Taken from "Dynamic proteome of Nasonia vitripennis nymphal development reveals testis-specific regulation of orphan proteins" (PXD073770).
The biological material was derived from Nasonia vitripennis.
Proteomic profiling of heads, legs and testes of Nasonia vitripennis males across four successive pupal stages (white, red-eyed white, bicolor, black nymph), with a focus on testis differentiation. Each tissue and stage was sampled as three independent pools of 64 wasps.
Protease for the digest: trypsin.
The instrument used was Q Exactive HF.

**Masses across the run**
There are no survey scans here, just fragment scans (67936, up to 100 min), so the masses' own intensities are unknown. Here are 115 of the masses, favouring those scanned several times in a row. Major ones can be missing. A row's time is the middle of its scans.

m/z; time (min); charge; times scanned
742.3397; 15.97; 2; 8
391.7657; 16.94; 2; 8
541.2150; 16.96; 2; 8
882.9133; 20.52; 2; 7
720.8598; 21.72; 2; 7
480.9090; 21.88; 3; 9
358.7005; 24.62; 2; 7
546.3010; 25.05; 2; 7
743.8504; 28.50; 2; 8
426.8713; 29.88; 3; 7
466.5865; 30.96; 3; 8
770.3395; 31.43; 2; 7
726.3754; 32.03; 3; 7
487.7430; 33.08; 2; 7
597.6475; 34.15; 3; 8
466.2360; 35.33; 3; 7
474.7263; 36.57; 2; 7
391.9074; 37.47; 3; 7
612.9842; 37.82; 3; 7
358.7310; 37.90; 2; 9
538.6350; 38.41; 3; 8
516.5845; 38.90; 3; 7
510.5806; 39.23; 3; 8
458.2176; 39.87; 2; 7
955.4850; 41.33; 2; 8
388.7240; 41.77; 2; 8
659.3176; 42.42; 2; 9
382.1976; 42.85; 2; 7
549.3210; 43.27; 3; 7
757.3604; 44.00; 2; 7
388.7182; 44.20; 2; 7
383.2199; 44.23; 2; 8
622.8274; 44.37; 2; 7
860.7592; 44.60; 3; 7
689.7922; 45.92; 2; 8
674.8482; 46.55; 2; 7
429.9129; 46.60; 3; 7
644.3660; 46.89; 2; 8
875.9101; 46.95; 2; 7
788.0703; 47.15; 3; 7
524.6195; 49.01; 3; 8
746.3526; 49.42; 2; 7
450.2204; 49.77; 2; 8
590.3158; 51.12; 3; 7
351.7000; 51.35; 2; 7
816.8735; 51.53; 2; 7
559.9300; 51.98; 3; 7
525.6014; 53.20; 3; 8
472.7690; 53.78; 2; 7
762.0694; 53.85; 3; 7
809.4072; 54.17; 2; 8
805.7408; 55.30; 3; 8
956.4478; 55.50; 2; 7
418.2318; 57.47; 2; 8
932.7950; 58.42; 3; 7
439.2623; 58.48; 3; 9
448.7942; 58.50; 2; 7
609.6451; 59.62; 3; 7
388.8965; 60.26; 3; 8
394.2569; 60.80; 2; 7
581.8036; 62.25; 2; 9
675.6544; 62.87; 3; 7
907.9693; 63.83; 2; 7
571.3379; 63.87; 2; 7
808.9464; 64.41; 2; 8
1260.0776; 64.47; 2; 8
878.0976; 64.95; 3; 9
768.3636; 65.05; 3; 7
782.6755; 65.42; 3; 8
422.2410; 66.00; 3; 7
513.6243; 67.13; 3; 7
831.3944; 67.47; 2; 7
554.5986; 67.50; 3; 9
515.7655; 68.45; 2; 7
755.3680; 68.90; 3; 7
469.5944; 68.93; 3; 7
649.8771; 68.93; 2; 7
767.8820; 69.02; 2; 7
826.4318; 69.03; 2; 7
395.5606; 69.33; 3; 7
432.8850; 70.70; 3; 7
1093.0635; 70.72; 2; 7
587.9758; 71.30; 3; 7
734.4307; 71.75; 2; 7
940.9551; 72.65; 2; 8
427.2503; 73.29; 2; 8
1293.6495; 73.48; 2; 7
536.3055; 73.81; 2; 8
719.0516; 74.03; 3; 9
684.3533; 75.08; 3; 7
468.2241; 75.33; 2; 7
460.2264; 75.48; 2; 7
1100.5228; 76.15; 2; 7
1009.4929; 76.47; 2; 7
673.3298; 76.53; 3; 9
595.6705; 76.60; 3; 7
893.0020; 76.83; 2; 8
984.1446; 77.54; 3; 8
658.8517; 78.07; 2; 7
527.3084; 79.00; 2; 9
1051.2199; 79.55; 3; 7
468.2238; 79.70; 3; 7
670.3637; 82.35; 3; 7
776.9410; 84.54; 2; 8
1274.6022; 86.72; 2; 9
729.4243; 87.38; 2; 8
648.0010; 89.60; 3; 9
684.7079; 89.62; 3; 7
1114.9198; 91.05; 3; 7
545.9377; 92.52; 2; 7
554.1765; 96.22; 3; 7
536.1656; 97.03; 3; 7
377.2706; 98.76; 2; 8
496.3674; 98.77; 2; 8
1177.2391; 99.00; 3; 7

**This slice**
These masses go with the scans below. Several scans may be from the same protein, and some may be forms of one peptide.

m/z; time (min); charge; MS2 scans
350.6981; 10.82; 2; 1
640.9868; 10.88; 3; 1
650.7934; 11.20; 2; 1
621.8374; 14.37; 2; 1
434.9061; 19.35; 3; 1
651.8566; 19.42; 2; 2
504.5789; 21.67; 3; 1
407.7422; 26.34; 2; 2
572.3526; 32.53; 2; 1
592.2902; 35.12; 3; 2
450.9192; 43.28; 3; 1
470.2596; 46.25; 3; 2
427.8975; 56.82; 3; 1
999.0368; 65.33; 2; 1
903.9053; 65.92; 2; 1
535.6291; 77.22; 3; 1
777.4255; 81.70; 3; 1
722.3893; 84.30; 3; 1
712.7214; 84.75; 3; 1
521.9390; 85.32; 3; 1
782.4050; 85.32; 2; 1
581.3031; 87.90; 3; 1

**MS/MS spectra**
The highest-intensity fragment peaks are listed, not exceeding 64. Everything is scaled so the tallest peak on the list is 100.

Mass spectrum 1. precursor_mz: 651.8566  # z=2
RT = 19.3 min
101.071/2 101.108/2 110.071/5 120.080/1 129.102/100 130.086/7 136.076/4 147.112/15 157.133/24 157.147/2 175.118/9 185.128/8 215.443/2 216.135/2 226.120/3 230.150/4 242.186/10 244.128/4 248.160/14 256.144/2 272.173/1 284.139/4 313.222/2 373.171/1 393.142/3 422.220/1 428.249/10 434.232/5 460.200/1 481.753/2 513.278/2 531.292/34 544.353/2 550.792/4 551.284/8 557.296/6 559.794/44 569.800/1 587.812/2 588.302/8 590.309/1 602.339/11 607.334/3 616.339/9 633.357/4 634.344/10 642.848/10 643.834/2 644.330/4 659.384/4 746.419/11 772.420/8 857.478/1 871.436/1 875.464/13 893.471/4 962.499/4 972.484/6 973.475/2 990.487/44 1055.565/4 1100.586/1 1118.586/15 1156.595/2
Assignments:
K immonium	101.11
y1-H2O	129.10
y1-NH3	130.09
y1	147.11
a2	157.13
b2	185.13
int. SK	216.14
y2-H2O	230.15
int. LK	242.19
int. KD	244.13
y2	248.16
int. PW-CO	256.14
int. PW	284.14
b3	313.22
int. KDE	373.17
b4	428.25
y3	434.23
int. KDES	460.20
y4-H2O	513.28
y4	531.29
y9-H2O++	550.79
y9-NH3++	551.28
b5	557.30
y9++	559.79
b10-H2O++	569.80
y10-H2O++	607.33
y10++	616.34
parent-H2O++	642.85
b6	644.33
y5	659.38
y6	746.42
b7	772.42
y7	875.46
y8-H2O	972.48
y8	990.49
b9	1055.57
y9-H2O	1100.59
y9	1118.59
b10	1156.60
Match: ALKDESKPWTK
Chance of being right: 0.99
Source protein: Receptor expression-enhancing protein (100123339, A0A7M7GBX9)

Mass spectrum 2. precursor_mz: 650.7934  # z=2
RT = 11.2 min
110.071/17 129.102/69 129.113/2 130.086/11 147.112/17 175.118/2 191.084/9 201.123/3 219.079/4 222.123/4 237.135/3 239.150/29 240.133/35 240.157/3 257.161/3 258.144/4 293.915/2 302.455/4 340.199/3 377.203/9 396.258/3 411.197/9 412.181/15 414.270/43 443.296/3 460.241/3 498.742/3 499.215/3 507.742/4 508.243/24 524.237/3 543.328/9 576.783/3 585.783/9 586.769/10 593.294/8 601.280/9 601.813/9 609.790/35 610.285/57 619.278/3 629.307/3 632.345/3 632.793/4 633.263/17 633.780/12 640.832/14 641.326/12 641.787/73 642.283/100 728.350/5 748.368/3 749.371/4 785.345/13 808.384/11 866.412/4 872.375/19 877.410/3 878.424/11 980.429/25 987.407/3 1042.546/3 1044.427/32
Assignments:
y1-H2O	129.10
y1-NH3	130.09
y1	147.11
b2-H2O	239.15
b2-NH3	240.13
b2	257.16
y2-H2O	258.14
y3	377.20
b4-H2O	411.20
b4-NH3	412.18
y4-CH4SO	460.24
b5-NH3	499.22
y4	524.24
y11++	586.77
parent-H2O++	641.79
parent-NH3++	642.28
y7	785.35
y8-CH4SO	808.38
y8	872.38
y10-CH4SO	980.43
y9	987.41
y10	1044.43
Match: QKGDSGGFM[Oxidation]TEK
Chance of being right: 0.99
Source protein: Thioredoxin domain-containing protein (100122126, A0A7M7G729)

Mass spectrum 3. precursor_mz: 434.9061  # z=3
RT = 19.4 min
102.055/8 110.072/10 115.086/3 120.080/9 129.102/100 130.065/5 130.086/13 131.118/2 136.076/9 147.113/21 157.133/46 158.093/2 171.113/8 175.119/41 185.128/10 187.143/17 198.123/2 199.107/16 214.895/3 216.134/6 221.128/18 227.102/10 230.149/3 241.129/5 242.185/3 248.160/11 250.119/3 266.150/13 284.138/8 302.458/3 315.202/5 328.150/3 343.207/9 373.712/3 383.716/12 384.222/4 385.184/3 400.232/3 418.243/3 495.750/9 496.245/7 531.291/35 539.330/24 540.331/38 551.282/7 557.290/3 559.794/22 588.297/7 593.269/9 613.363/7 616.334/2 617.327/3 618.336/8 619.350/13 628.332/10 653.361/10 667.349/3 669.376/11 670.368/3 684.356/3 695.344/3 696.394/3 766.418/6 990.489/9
Same neutral mass as scan 1, in a different charge state and at about the same time. The peaks in common include scan 1's b2, b5, y1, y2, y4, y8, y9++ and y10++.
Assignments:
E immonium	102.06
y1-H2O	129.10
y1-NH3	130.09
y1	147.11
a2	157.13
b2	185.13
y2-H2O	230.15
y2	248.16
y4++	266.15
y6++	373.71
int. PWT	385.18
y8++	495.75
y4	531.29
y9-NH3++	551.28
b5	557.29
y9++	559.79
y10++	616.33
y8	990.49
Match: ALKDESKPWTK
Chance of being right: 0.99
Source protein: Receptor expression-enhancing protein (100123339, A0A7M7GBX9)

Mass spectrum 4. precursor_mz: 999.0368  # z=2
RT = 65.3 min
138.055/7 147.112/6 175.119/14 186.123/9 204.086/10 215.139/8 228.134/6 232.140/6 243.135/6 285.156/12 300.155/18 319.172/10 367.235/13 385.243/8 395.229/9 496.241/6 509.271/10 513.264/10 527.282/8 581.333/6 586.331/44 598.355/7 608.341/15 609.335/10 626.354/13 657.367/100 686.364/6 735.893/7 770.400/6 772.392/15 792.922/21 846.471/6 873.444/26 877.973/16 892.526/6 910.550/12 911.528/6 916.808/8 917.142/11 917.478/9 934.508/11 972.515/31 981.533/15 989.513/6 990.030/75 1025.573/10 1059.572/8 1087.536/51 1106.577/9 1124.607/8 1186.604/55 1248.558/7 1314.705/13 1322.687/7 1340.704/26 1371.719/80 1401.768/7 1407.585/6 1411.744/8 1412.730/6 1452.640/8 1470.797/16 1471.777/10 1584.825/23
Assignments:
y1	175.12
int. GK	186.12
a2	215.14
int. IN	228.13
y2	232.14
b2	243.14
int. GIN	285.16
b3	300.16
y3	319.17
b4-H2O	395.23
b5-H2O	509.27
b5	527.28
y6	586.33
a6	598.36
b6-H2O	608.34
b6	626.35
y7	657.37
y14++	686.36
y15++	735.89
y8	772.39
y16++	792.92
y9	873.44
y18++	877.97
b9-H2O	892.53
y19++	934.51
y10	972.52
parent-H2O++	990.03
b10	1025.57
y11	1087.54
y12	1186.60
y13	1314.71
b13-H2O	1322.69
b13	1340.70
y14	1371.72
b14	1411.74
y15	1470.80
y16	1584.83
Match: ELGINVGKVDVTDAPGLSGR
Chance of being right: 0.99
Source protein: Thioredoxin domain-containing protein (100122126, A0A7M7G729)

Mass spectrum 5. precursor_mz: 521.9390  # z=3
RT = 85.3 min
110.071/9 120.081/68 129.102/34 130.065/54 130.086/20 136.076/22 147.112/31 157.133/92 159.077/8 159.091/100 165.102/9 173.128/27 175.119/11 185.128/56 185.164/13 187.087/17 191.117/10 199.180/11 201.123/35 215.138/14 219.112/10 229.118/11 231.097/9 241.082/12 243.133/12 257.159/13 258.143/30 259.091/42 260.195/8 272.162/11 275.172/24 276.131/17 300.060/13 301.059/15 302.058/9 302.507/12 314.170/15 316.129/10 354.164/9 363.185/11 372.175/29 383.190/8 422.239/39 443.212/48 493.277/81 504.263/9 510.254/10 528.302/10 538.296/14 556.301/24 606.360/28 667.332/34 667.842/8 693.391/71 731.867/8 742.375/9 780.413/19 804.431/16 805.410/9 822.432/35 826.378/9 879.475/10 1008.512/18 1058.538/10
Assignments:
F immonium	120.08
y1-H2O	129.10
y1-NH3	130.09
y1	147.11
a2	157.13
W immonium	159.09
int. SL-CO	173.13
b2	185.13
int. AF-CO	191.12
int. SL	201.12
int. LE-CO	215.14
int. AF	219.11
int. EE-CO	231.10
int. EE-H2O	241.08
int. LE	243.13
y2-H2O	257.16
y2-NH3	258.14
int. EE	259.09
int. SLA	272.16
y2	275.17
b3	314.17
int. WE	316.13
int. LEE-H2O	354.16
int. LEE	372.18
y3	422.24
b4	443.21
y4	493.28
a5	528.30
b5	556.30
y5	606.36
y6	693.39
b6	742.38
y7-NH3	805.41
y7	822.43
y8	1008.51
Match: ALEEIWESLAFQK
Chance of being right: 0.99
Source protein: Thioredoxin domain-containing protein (100122126, A0A7M7G729)

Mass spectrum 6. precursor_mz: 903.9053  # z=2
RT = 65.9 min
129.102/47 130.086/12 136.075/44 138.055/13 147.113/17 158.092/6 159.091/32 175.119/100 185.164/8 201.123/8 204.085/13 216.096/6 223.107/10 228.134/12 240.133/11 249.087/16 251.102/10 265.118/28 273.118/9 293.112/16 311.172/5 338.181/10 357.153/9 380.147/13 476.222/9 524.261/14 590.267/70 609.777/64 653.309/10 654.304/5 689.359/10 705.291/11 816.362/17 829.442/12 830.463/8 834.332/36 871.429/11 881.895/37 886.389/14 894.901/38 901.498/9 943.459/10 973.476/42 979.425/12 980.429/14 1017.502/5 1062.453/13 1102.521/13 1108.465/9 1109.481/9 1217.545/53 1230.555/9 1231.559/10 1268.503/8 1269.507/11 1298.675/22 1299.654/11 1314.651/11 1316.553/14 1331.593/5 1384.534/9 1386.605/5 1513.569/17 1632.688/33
Assignments:
y1-NH3	158.09
W immonium	159.09
y1	175.12
y2-NH3	273.12
b3-H2O	357.15
y3	476.22
y4	590.27
y9++	609.78
y5	705.29
y6	834.33
parent-H2O++	894.90
b8	973.48
y8	1062.45
b9	1102.52
b10	1217.55
y10-NH3	1316.55
b11	1331.59
b13	1632.69
Match: TSWVDRLDEDNWDR
Chance of being right: 0.99
Source protein: Thioredoxin domain-containing protein (100122126, A0A7M7G729)

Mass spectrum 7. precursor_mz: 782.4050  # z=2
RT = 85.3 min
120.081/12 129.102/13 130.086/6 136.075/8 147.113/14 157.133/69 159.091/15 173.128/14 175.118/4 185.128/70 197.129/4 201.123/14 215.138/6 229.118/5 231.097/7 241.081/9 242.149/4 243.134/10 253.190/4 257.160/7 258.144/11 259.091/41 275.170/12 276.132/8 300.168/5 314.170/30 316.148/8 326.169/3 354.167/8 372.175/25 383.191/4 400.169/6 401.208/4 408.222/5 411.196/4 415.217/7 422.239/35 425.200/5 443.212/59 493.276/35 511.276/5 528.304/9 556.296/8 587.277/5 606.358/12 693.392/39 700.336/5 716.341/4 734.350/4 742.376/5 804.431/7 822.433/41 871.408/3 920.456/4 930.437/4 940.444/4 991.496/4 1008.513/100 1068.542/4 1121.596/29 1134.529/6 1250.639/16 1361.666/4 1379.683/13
The same neutral mass as scan 5, at another charge and at about the same time. Recurring here: that scan's y1, y2, y3, y4, y5, y6, y7 and y8.
Assignments:
F immonium	120.08
y1-H2O	129.10
y1-NH3	130.09
y1	147.11
a2	157.13
W immonium	159.09
int. SL-CO	173.13
b2	185.13
int. SL	201.12
int. LE-CO	215.14
int. EE-CO	231.10
int. EE-H2O	241.08
int. LE	243.13
y2-H2O	257.16
y2-NH3	258.14
int. EE	259.09
y2	275.17
int. FQ	276.13
int. IW	300.17
b3	314.17
int. LEE-H2O	354.17
int. LEE	372.18
a4	415.22
y3	422.24
b4-H2O	425.20
b4	443.21
y4	493.28
a5	528.30
b5	556.30
y5	606.36
y6	693.39
b6	742.38
y7	822.43
b8-H2O	940.44
y8	1008.51
y9	1121.60
y10	1250.64
y11-H2O	1361.67
y11	1379.68
Match: ALEEIWESLAFQK
Chance of being right: 0.99
Source protein: Thioredoxin domain-containing protein (100122126, A0A7M7G729)

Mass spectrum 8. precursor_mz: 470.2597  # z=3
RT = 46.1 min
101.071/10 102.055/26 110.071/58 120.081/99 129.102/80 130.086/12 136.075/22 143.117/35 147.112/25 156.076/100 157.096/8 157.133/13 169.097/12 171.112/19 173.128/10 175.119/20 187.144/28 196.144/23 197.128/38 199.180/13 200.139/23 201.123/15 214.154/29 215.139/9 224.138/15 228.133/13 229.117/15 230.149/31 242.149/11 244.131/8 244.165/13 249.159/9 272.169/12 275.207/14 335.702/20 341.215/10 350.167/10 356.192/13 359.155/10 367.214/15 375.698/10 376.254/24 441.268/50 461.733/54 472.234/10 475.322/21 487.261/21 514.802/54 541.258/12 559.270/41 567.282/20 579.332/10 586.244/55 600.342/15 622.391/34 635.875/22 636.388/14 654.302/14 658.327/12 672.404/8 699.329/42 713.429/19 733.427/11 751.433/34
Assignments:
E immonium	102.06
F immonium	120.08
y1-H2O	129.10
y1-NH3	130.09
y1	147.11
b2	244.13
y2	275.21
b3	359.16
y6-H2O++	367.21
y3	376.25
y4	475.32
b5-H2O	541.26
b5	559.27
y5	622.39
y6-H2O	733.43
y6	751.43
Match: DKDSLVEFVTKK
Chance of being right: 0.99
Source protein: Thioredoxin domain-containing protein (100122126, A0A7M7G729)

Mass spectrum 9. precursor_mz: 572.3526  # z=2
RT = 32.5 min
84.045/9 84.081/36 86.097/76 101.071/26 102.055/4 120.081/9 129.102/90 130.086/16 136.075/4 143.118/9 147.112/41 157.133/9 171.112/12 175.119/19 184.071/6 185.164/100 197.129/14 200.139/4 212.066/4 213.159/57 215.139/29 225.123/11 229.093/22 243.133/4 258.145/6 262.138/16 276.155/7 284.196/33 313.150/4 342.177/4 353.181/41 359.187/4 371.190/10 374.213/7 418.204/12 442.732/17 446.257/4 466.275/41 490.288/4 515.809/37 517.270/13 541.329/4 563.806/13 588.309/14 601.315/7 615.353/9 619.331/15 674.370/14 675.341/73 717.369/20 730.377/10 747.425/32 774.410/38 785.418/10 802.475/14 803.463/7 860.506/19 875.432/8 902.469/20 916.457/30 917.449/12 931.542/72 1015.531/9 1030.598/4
Assignments:
E-H2O immonium	84.05
K-NH3 immonium	84.08
L/I immonium	86.10
E immonium	102.06
y1-H2O	129.10
y1-NH3	130.09
int. VA-CO	143.12
y1	147.11
int. VA	171.11
a2	185.16
int. TL-H2O	197.13
b2	213.16
int. TL	215.14
y2-H2O	258.15
y2	276.16
b3	284.20
y6++	374.21
y8++	466.28
y4	490.29
y9++	515.81
y5-H2O	601.32
y5	619.33
y6	747.43
y7	860.51
y8	931.54
Match: IVAIKETLEK
Chance of being right: 0.99
Source protein: Receptor expression-enhancing protein (100123339, A0A7M7GBX9)
Likely co-fragmented peptide: EIQVSAVQDR/2 at m/z 572.80, with y1 175.12, b2 243.13, b3 371.19, y3 418.20, y4 517.27, y5 588.31, y6 675.34, y7 774.41, y8 902.47

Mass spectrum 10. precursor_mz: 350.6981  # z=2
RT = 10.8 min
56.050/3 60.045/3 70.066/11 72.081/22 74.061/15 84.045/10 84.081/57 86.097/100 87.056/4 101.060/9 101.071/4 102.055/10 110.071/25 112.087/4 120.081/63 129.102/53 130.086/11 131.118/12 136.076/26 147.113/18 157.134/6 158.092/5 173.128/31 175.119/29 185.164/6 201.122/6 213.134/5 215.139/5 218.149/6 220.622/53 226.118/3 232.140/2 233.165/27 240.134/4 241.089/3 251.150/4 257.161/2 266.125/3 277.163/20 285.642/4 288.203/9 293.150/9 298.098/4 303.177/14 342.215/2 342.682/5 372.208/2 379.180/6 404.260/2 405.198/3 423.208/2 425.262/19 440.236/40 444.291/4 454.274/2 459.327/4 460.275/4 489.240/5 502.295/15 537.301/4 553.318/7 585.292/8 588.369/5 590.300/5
Assignments: none made
Match: unidentified

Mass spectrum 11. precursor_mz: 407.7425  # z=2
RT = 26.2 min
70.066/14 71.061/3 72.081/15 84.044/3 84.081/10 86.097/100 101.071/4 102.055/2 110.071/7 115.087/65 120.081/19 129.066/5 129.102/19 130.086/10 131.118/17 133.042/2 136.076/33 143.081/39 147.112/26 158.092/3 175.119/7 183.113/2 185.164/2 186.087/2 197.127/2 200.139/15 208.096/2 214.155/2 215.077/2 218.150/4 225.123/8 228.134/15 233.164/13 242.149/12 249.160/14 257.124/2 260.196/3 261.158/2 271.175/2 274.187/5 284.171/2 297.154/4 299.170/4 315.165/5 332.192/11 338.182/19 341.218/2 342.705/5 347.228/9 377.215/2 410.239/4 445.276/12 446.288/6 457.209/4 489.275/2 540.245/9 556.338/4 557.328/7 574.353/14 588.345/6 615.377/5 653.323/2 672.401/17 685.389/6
Assignments:
K-NH3 immonium	84.08
L/I immonium	86.10
int. AG-CO	101.07
a2	115.09
int. AG	129.07
y1-H2O	129.10
y1-NH3	130.09
b2	143.08
y1	147.11
int. NA-CO	158.09
int. NA	186.09
y2-H2O	200.14
y2	218.15
int. LN	228.13
b4	257.12
int. LNA	299.17
y3-NH3	315.17
y3	332.19
int. LLN	341.22
y4	445.28
y6	615.38
y7	672.40
Match: AAGGLLNAK
Chance of being right: 0.99
Source protein: Receptor expression-enhancing protein (100123339, A0A7M7GBX9)

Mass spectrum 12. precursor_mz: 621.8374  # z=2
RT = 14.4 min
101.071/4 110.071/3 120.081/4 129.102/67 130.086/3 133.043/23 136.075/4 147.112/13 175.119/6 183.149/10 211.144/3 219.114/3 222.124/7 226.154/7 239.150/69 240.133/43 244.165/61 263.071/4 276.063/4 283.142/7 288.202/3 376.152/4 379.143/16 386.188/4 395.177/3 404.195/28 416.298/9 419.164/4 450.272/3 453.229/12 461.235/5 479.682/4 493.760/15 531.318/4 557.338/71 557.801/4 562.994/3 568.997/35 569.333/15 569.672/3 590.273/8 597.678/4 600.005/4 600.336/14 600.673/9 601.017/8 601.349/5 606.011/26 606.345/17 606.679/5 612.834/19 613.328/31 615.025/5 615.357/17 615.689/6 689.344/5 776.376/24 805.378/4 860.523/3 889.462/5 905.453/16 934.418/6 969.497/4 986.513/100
Assignments:
a1	101.07
y1-H2O	129.10
y1-NH3	130.09
y1	147.11
b2-H2O	239.15
b2-NH3	240.13
b4-NH3	450.27
y4	461.24
y9++	493.76
y5	590.27
parent-H2O++	612.83
parent-NH3++	613.33
y6	689.34
y7	776.38
y8	889.46
y9	986.51
Match: QKPISVEQGEK
Chance of being right: 0.99
Source protein: Cdc42 homolog (100116519, A0A7M7G7I9)

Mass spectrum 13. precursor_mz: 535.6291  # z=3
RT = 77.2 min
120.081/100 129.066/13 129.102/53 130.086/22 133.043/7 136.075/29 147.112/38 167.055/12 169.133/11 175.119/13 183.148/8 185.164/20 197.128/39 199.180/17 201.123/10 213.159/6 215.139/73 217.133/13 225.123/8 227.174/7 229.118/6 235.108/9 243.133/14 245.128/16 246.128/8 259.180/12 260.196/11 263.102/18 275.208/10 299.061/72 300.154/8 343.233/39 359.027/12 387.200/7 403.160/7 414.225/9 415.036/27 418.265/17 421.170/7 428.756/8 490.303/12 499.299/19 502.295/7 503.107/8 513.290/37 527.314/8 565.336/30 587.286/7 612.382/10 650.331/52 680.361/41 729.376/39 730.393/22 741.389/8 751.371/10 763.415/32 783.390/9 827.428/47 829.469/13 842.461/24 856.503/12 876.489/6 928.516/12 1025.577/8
Assignments:
F immonium	120.08
y1-H2O	129.10
y1-NH3	130.09
C(cam) immonium	133.04
y1	147.11
int. GEL	300.15
y3	343.23
y4	490.30
b5	527.31
y5	650.33
b7	729.38
y6	763.42
b8	842.46
Match: KVGELSDLIC[Carbamidomethyl]FPVK
Chance of being right: 0.99
Source protein: MOSC domain-containing protein (A0A7M7LJI6)

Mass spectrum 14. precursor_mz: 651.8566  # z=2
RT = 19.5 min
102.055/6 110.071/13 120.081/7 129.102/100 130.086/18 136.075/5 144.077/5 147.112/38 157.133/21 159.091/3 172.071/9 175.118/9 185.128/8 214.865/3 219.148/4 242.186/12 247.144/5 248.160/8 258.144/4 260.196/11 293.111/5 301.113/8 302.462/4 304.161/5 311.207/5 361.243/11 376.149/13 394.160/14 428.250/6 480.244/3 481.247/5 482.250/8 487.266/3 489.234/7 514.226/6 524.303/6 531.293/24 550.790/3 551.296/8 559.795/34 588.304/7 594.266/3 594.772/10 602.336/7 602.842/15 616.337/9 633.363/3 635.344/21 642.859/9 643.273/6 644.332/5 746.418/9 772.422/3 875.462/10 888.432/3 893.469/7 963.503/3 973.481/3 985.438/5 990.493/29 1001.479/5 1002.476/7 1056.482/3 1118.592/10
The same precursor as scan 1 and at about the same time. The peaks in common include that scan's y2, y4, y6, y7, y8, y9, y9++ and y10++.
Assignments:
E immonium	102.06
y1-H2O	129.10
y1-NH3	130.09
y1	147.11
a2	157.13
W immonium	159.09
b2	185.13
y2	248.16
b4	428.25
y4	531.29
y9-H2O++	550.79
y9++	559.80
y10++	616.34
y6	746.42
b7	772.42
y7	875.46
y8	990.49
y9	1118.59
Match: ALKDESKPWTK
Chance of being right: 0.99
Source protein: Receptor expression-enhancing protein (100123339, A0A7M7GBX9)

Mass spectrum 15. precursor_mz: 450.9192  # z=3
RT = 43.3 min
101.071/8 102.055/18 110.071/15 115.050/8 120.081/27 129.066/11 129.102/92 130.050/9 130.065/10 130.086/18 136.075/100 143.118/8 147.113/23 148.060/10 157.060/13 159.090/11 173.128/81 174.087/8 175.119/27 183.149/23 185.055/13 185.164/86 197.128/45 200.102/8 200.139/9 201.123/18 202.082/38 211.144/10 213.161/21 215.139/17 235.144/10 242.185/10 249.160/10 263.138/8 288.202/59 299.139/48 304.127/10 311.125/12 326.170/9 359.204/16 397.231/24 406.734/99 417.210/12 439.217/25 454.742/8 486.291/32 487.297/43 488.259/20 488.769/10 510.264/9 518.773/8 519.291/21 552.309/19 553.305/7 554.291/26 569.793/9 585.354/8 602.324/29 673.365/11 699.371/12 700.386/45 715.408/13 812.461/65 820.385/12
Assignments:
Y immonium	136.08
y1	175.12
a2	185.16
b2	213.16
y4-H2O++	235.14
int. PLD	326.17
y3	359.20
y7++	406.73
y4	487.30
y9++	569.79
y5	602.32
y6	715.41
y7	812.46
Match: LVYYPLDKPSR
Chance of being right: 0.99
Source protein: MOSC domain-containing protein (A0A7M7LJI6)

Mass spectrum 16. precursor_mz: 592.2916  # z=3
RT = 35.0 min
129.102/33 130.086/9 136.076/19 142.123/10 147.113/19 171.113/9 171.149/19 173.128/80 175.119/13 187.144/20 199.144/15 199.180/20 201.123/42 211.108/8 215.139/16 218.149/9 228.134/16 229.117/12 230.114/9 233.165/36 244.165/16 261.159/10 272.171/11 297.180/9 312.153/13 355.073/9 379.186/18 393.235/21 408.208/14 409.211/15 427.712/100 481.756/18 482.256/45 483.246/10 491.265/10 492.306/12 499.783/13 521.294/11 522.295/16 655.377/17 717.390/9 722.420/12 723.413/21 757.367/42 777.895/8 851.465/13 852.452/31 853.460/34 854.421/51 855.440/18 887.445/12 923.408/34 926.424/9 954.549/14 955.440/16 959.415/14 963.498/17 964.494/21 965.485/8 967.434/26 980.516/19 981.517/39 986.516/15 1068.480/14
Assignments: none made
Match: no confident match

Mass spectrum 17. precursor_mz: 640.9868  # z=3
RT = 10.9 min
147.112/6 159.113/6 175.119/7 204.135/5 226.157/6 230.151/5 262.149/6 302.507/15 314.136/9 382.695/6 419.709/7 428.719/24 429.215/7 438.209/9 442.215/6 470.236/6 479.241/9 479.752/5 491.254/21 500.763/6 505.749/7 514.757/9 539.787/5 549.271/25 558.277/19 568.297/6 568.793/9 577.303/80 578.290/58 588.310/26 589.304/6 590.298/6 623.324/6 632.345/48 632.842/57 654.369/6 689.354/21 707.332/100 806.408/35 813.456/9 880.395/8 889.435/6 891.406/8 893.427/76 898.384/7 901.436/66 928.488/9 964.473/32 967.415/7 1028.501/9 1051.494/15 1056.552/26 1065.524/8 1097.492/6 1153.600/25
Assignments:
y1	175.12
int. KP	226.16
y2	262.15
b8-H2O++	419.71
b8++	428.72
y8-H2O++	438.21
b9-H2O++	470.24
b9++	479.24
y4	491.25
b10-H2O++	505.75
b10++	514.76
b11-H2O++	549.27
b11++	558.28
y5	578.29
b6	654.37
y6	707.33
y7	806.41
y8	893.43
y9	964.47
b10	1028.50
y10	1065.52
Match: RKPSANSDTASVESTQSR
Chance of being right: 0.99
Source protein: Receptor-mediated endocytosis protein 6 homolog (100122298, A0A7M7G7X1)

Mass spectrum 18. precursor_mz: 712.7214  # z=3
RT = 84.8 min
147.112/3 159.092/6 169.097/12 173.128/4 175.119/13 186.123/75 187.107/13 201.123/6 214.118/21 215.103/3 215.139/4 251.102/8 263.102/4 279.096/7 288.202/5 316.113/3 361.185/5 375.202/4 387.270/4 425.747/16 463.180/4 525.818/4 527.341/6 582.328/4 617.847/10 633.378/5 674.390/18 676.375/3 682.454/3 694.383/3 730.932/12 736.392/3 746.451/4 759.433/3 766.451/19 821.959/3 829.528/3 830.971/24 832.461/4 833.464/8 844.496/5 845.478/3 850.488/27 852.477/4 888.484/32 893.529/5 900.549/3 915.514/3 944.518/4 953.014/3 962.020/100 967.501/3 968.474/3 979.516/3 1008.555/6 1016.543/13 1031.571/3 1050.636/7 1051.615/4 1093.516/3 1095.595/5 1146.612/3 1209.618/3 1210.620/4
Assignments:
y1	175.12
a2	186.12
b2	214.12
int. FD	263.10
int. DEA	316.11
b3	361.19
y7++	425.75
int. FDEA	463.18
y4	527.34
y10++	582.33
y11++	617.85
y12++	674.39
int. PPEPVR	676.38
y13++	730.93
y14++	766.45
y15-H2O++	821.96
y15++	830.97
y7-NH3	833.46
y7	850.49
y16++	888.48
y17-H2O++	953.01
y17++	962.02
Match: NVFDEAILAALEPPEPVRR
Chance of being right: 0.99
Source protein: a variant or close relative of Cdc42 homolog (100116519, A0A7M7G7I9)

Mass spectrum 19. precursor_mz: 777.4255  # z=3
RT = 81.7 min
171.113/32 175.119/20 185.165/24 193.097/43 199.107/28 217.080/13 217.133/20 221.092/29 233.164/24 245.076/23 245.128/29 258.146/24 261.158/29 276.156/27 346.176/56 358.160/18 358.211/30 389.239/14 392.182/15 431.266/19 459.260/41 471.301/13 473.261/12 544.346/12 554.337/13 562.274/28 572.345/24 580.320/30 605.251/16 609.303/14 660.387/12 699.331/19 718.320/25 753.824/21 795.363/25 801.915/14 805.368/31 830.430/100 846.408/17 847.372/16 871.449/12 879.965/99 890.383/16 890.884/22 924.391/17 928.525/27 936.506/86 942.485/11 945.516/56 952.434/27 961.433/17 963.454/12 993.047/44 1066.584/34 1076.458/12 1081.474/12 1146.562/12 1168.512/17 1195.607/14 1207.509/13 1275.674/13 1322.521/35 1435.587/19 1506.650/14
Assignments:
a2	171.11
b2	199.11
int. PF-CO	217.13
int. FL-CO	233.16
int. PF	245.13
y2-H2O	258.15
int. FL	261.16
y2	276.16
b3	346.18
int. PFL	358.21
y3	389.24
a4	431.27
b4	459.26
y4-NH3	473.26
a5	544.35
b5-H2O	554.34
b5	572.35
y10++	580.32
y6	660.39
y14++	801.92
y15++	830.43
y16-NH3++	871.45
y16++	879.97
y17++	936.51
y18++	993.05
y19++	1066.58
Match: TPFLLVGTQVDLRDDVATIEK
Chance of being right: 0.99
Source protein: Cdc42 homolog (100116519, A0A7M7G7I9)

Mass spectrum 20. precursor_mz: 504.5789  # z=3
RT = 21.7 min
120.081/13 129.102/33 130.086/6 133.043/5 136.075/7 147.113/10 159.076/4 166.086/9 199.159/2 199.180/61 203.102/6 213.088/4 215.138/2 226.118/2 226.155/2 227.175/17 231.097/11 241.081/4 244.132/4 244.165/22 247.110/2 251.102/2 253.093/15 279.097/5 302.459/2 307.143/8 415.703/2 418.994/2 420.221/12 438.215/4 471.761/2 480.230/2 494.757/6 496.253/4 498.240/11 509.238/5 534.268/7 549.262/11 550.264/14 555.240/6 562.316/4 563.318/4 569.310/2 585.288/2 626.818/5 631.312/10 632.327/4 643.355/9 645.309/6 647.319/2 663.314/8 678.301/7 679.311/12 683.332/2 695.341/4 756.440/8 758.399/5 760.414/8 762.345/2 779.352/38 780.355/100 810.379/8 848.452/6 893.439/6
Assignments: none made
Match: no peptide assigned

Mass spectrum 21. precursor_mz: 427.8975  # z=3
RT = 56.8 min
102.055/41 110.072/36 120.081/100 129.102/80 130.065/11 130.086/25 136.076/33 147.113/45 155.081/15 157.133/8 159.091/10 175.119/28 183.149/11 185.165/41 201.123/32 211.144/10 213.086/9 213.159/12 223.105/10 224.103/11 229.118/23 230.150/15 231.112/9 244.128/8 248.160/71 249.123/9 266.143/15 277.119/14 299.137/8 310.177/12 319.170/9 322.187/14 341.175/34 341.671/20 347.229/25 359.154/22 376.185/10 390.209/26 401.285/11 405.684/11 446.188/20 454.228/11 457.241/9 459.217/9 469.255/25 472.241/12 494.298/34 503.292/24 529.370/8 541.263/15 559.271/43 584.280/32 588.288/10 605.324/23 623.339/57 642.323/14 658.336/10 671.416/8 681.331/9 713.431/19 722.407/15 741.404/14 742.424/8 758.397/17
Assignments:
E immonium	102.06
F immonium	120.08
y1-H2O	129.10
y1-NH3	130.09
y1	147.11
y2-H2O	230.15
b2	244.13
y2	248.16
y3	347.23
b3	359.15
int. VEF	376.19
b4	446.19
b8-NH3++	459.22
y4	494.30
b5-H2O	541.26
b5	559.27
y5-H2O	605.32
y5	623.34
b6	658.34
y6	722.41
Match: DKDSLVEFVTK selected as M+1
Chance of being right: 0.99
Source protein: Thioredoxin domain-containing protein (100122126, A0A7M7G729)

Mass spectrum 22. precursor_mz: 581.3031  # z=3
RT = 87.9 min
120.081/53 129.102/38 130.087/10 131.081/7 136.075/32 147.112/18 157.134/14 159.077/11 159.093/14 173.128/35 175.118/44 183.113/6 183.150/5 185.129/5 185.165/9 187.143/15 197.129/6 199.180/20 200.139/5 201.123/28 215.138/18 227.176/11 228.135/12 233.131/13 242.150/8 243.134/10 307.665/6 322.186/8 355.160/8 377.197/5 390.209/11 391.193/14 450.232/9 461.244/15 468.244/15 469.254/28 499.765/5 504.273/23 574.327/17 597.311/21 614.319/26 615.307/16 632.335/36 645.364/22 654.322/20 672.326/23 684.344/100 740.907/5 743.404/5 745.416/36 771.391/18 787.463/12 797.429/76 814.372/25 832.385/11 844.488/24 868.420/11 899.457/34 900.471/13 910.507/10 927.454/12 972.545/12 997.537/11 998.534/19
Assignments:
F immonium	120.08
y1	175.12
y2	322.19
b4-H2O	355.16
y6-H2O++	390.21
b5-H2O	468.24
y3	469.25
y4	597.31
b6	614.32
y5	684.34
y6	797.43
b8-H2O	814.37
b8	832.39
y7	910.51
b9-H2O	927.45
y8	997.54
Match: SPTSIQMSIISQFFR
Chance of being right: 0.99
Source protein: Thioredoxin domain-containing protein (100122126, A0A7M7G729)
Likely co-fragmented peptide: WVGGPEIELIAIATGGR/3 at m/z 580.32, with y5 461.24, y6 574.33, y7 645.36, b8 868.42

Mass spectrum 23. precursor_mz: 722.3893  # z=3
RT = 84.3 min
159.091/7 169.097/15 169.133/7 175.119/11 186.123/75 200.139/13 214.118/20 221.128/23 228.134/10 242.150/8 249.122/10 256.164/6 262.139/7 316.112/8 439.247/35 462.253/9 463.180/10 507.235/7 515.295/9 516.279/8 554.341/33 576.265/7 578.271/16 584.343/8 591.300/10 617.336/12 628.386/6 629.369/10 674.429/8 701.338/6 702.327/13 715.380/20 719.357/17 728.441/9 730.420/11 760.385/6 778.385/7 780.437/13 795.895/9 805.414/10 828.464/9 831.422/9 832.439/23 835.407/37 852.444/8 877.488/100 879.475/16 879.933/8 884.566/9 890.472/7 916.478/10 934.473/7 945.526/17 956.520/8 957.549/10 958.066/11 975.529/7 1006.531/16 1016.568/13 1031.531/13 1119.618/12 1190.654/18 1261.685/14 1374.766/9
Assignments:
y1	175.12
a2	186.12
b2	214.12
int. LAA	256.16
int. DEA	316.11
y8++	439.25
int. FDEA	463.18
y5	554.34
y7	780.44
y8	877.49
y18++	975.53
y9	1006.53
y10	1119.62
y11	1190.65
y12	1261.69
y13	1374.77
Match: NVFDEAILAALEPPEPPKGR selected as M+2
Chance of being right: 0.99
Source protein: Cdc42 homolog (100116519, A0A7M7G7I9)

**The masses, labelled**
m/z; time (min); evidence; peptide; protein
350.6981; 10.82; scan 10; unknown; -
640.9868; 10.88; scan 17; RKPSANSDTASVESTQSR; Receptor-mediated endocytosis protein 6 homolog (A0A7M7G7X1)
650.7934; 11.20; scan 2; QKGDSGGFM[Oxidation]TEK; Thioredoxin domain-containing protein (A0A7M7G729)
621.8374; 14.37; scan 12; QKPISVEQGEK; Cdc42 homolog (A0A7M7G7I9)
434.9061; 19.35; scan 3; ALKDESKPWTK; Receptor expression-enhancing protein (A0A7M7GBX9)
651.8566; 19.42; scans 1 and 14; ALKDESKPWTK; Receptor expression-enhancing protein (A0A7M7GBX9)
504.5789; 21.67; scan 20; unknown; -
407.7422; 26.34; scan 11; AAGGLLNAK; Receptor expression-enhancing protein (A0A7M7GBX9)
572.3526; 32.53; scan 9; IVAIKETLEK; Receptor expression-enhancing protein (A0A7M7GBX9)
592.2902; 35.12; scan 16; unknown; -
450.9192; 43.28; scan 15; LVYYPLDKPSR; MOSC domain-containing protein (A0A7M7LJI6)
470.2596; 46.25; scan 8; DKDSLVEFVTKK; Thioredoxin domain-containing protein (A0A7M7G729)
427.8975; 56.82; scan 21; DKDSLVEFVTK selected as M+1; Thioredoxin domain-containing protein (A0A7M7G729)
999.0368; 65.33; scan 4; ELGINVGKVDVTDAPGLSGR; Thioredoxin domain-containing protein (A0A7M7G729)
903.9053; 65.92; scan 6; TSWVDRLDEDNWDR; Thioredoxin domain-containing protein (A0A7M7G729)
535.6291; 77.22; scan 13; KVGELSDLIC[Carbamidomethyl]FPVK; MOSC domain-containing protein (A0A7M7LJI6)
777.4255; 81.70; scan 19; TPFLLVGTQVDLRDDVATIEK; Cdc42 homolog (A0A7M7G7I9)
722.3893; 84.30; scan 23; NVFDEAILAALEPPEPPKGR selected as M+2; Cdc42 homolog (A0A7M7G7I9)
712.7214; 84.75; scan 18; NVFDEAILAALEPPEPVRR; a variant or close relative of Cdc42 homolog (A0A7M7G7I9)
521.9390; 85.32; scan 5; ALEEIWESLAFQK; Thioredoxin domain-containing protein (A0A7M7G729)
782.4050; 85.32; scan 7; ALEEIWESLAFQK; Thioredoxin domain-containing protein (A0A7M7G729)
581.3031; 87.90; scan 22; SPTSIQMSIISQFFR; Thioredoxin domain-containing protein (A0A7M7G729)

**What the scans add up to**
- Scans 1, 3, 9, 11 and 14: 3 peptides of Receptor expression-enhancing protein (100123339, A0A7M7GBX9). These scans cover residues 4-24 and 169-177 of its 179 residues.
- Scans 2, 4, 5, 6, 7, 8, 21 and 22: 7 peptides of Thioredoxin domain-containing protein (100122126, A0A7M7G729). These scans cover residues 25-38, 58-70, 72-91, 116-127, 140-154 and 217-228 of its 282 residues.
- Scans 12, 18, 19 and 23: 4 peptides of Cdc42 homolog (100116519, A0A7M7G7I9) or of its close relatives.
- Scans 13 and 15: 2 peptides of MOSC domain-containing protein (A0A7M7LJI6). These scans cover residues 42-55 and 168-178 of its 342 residues.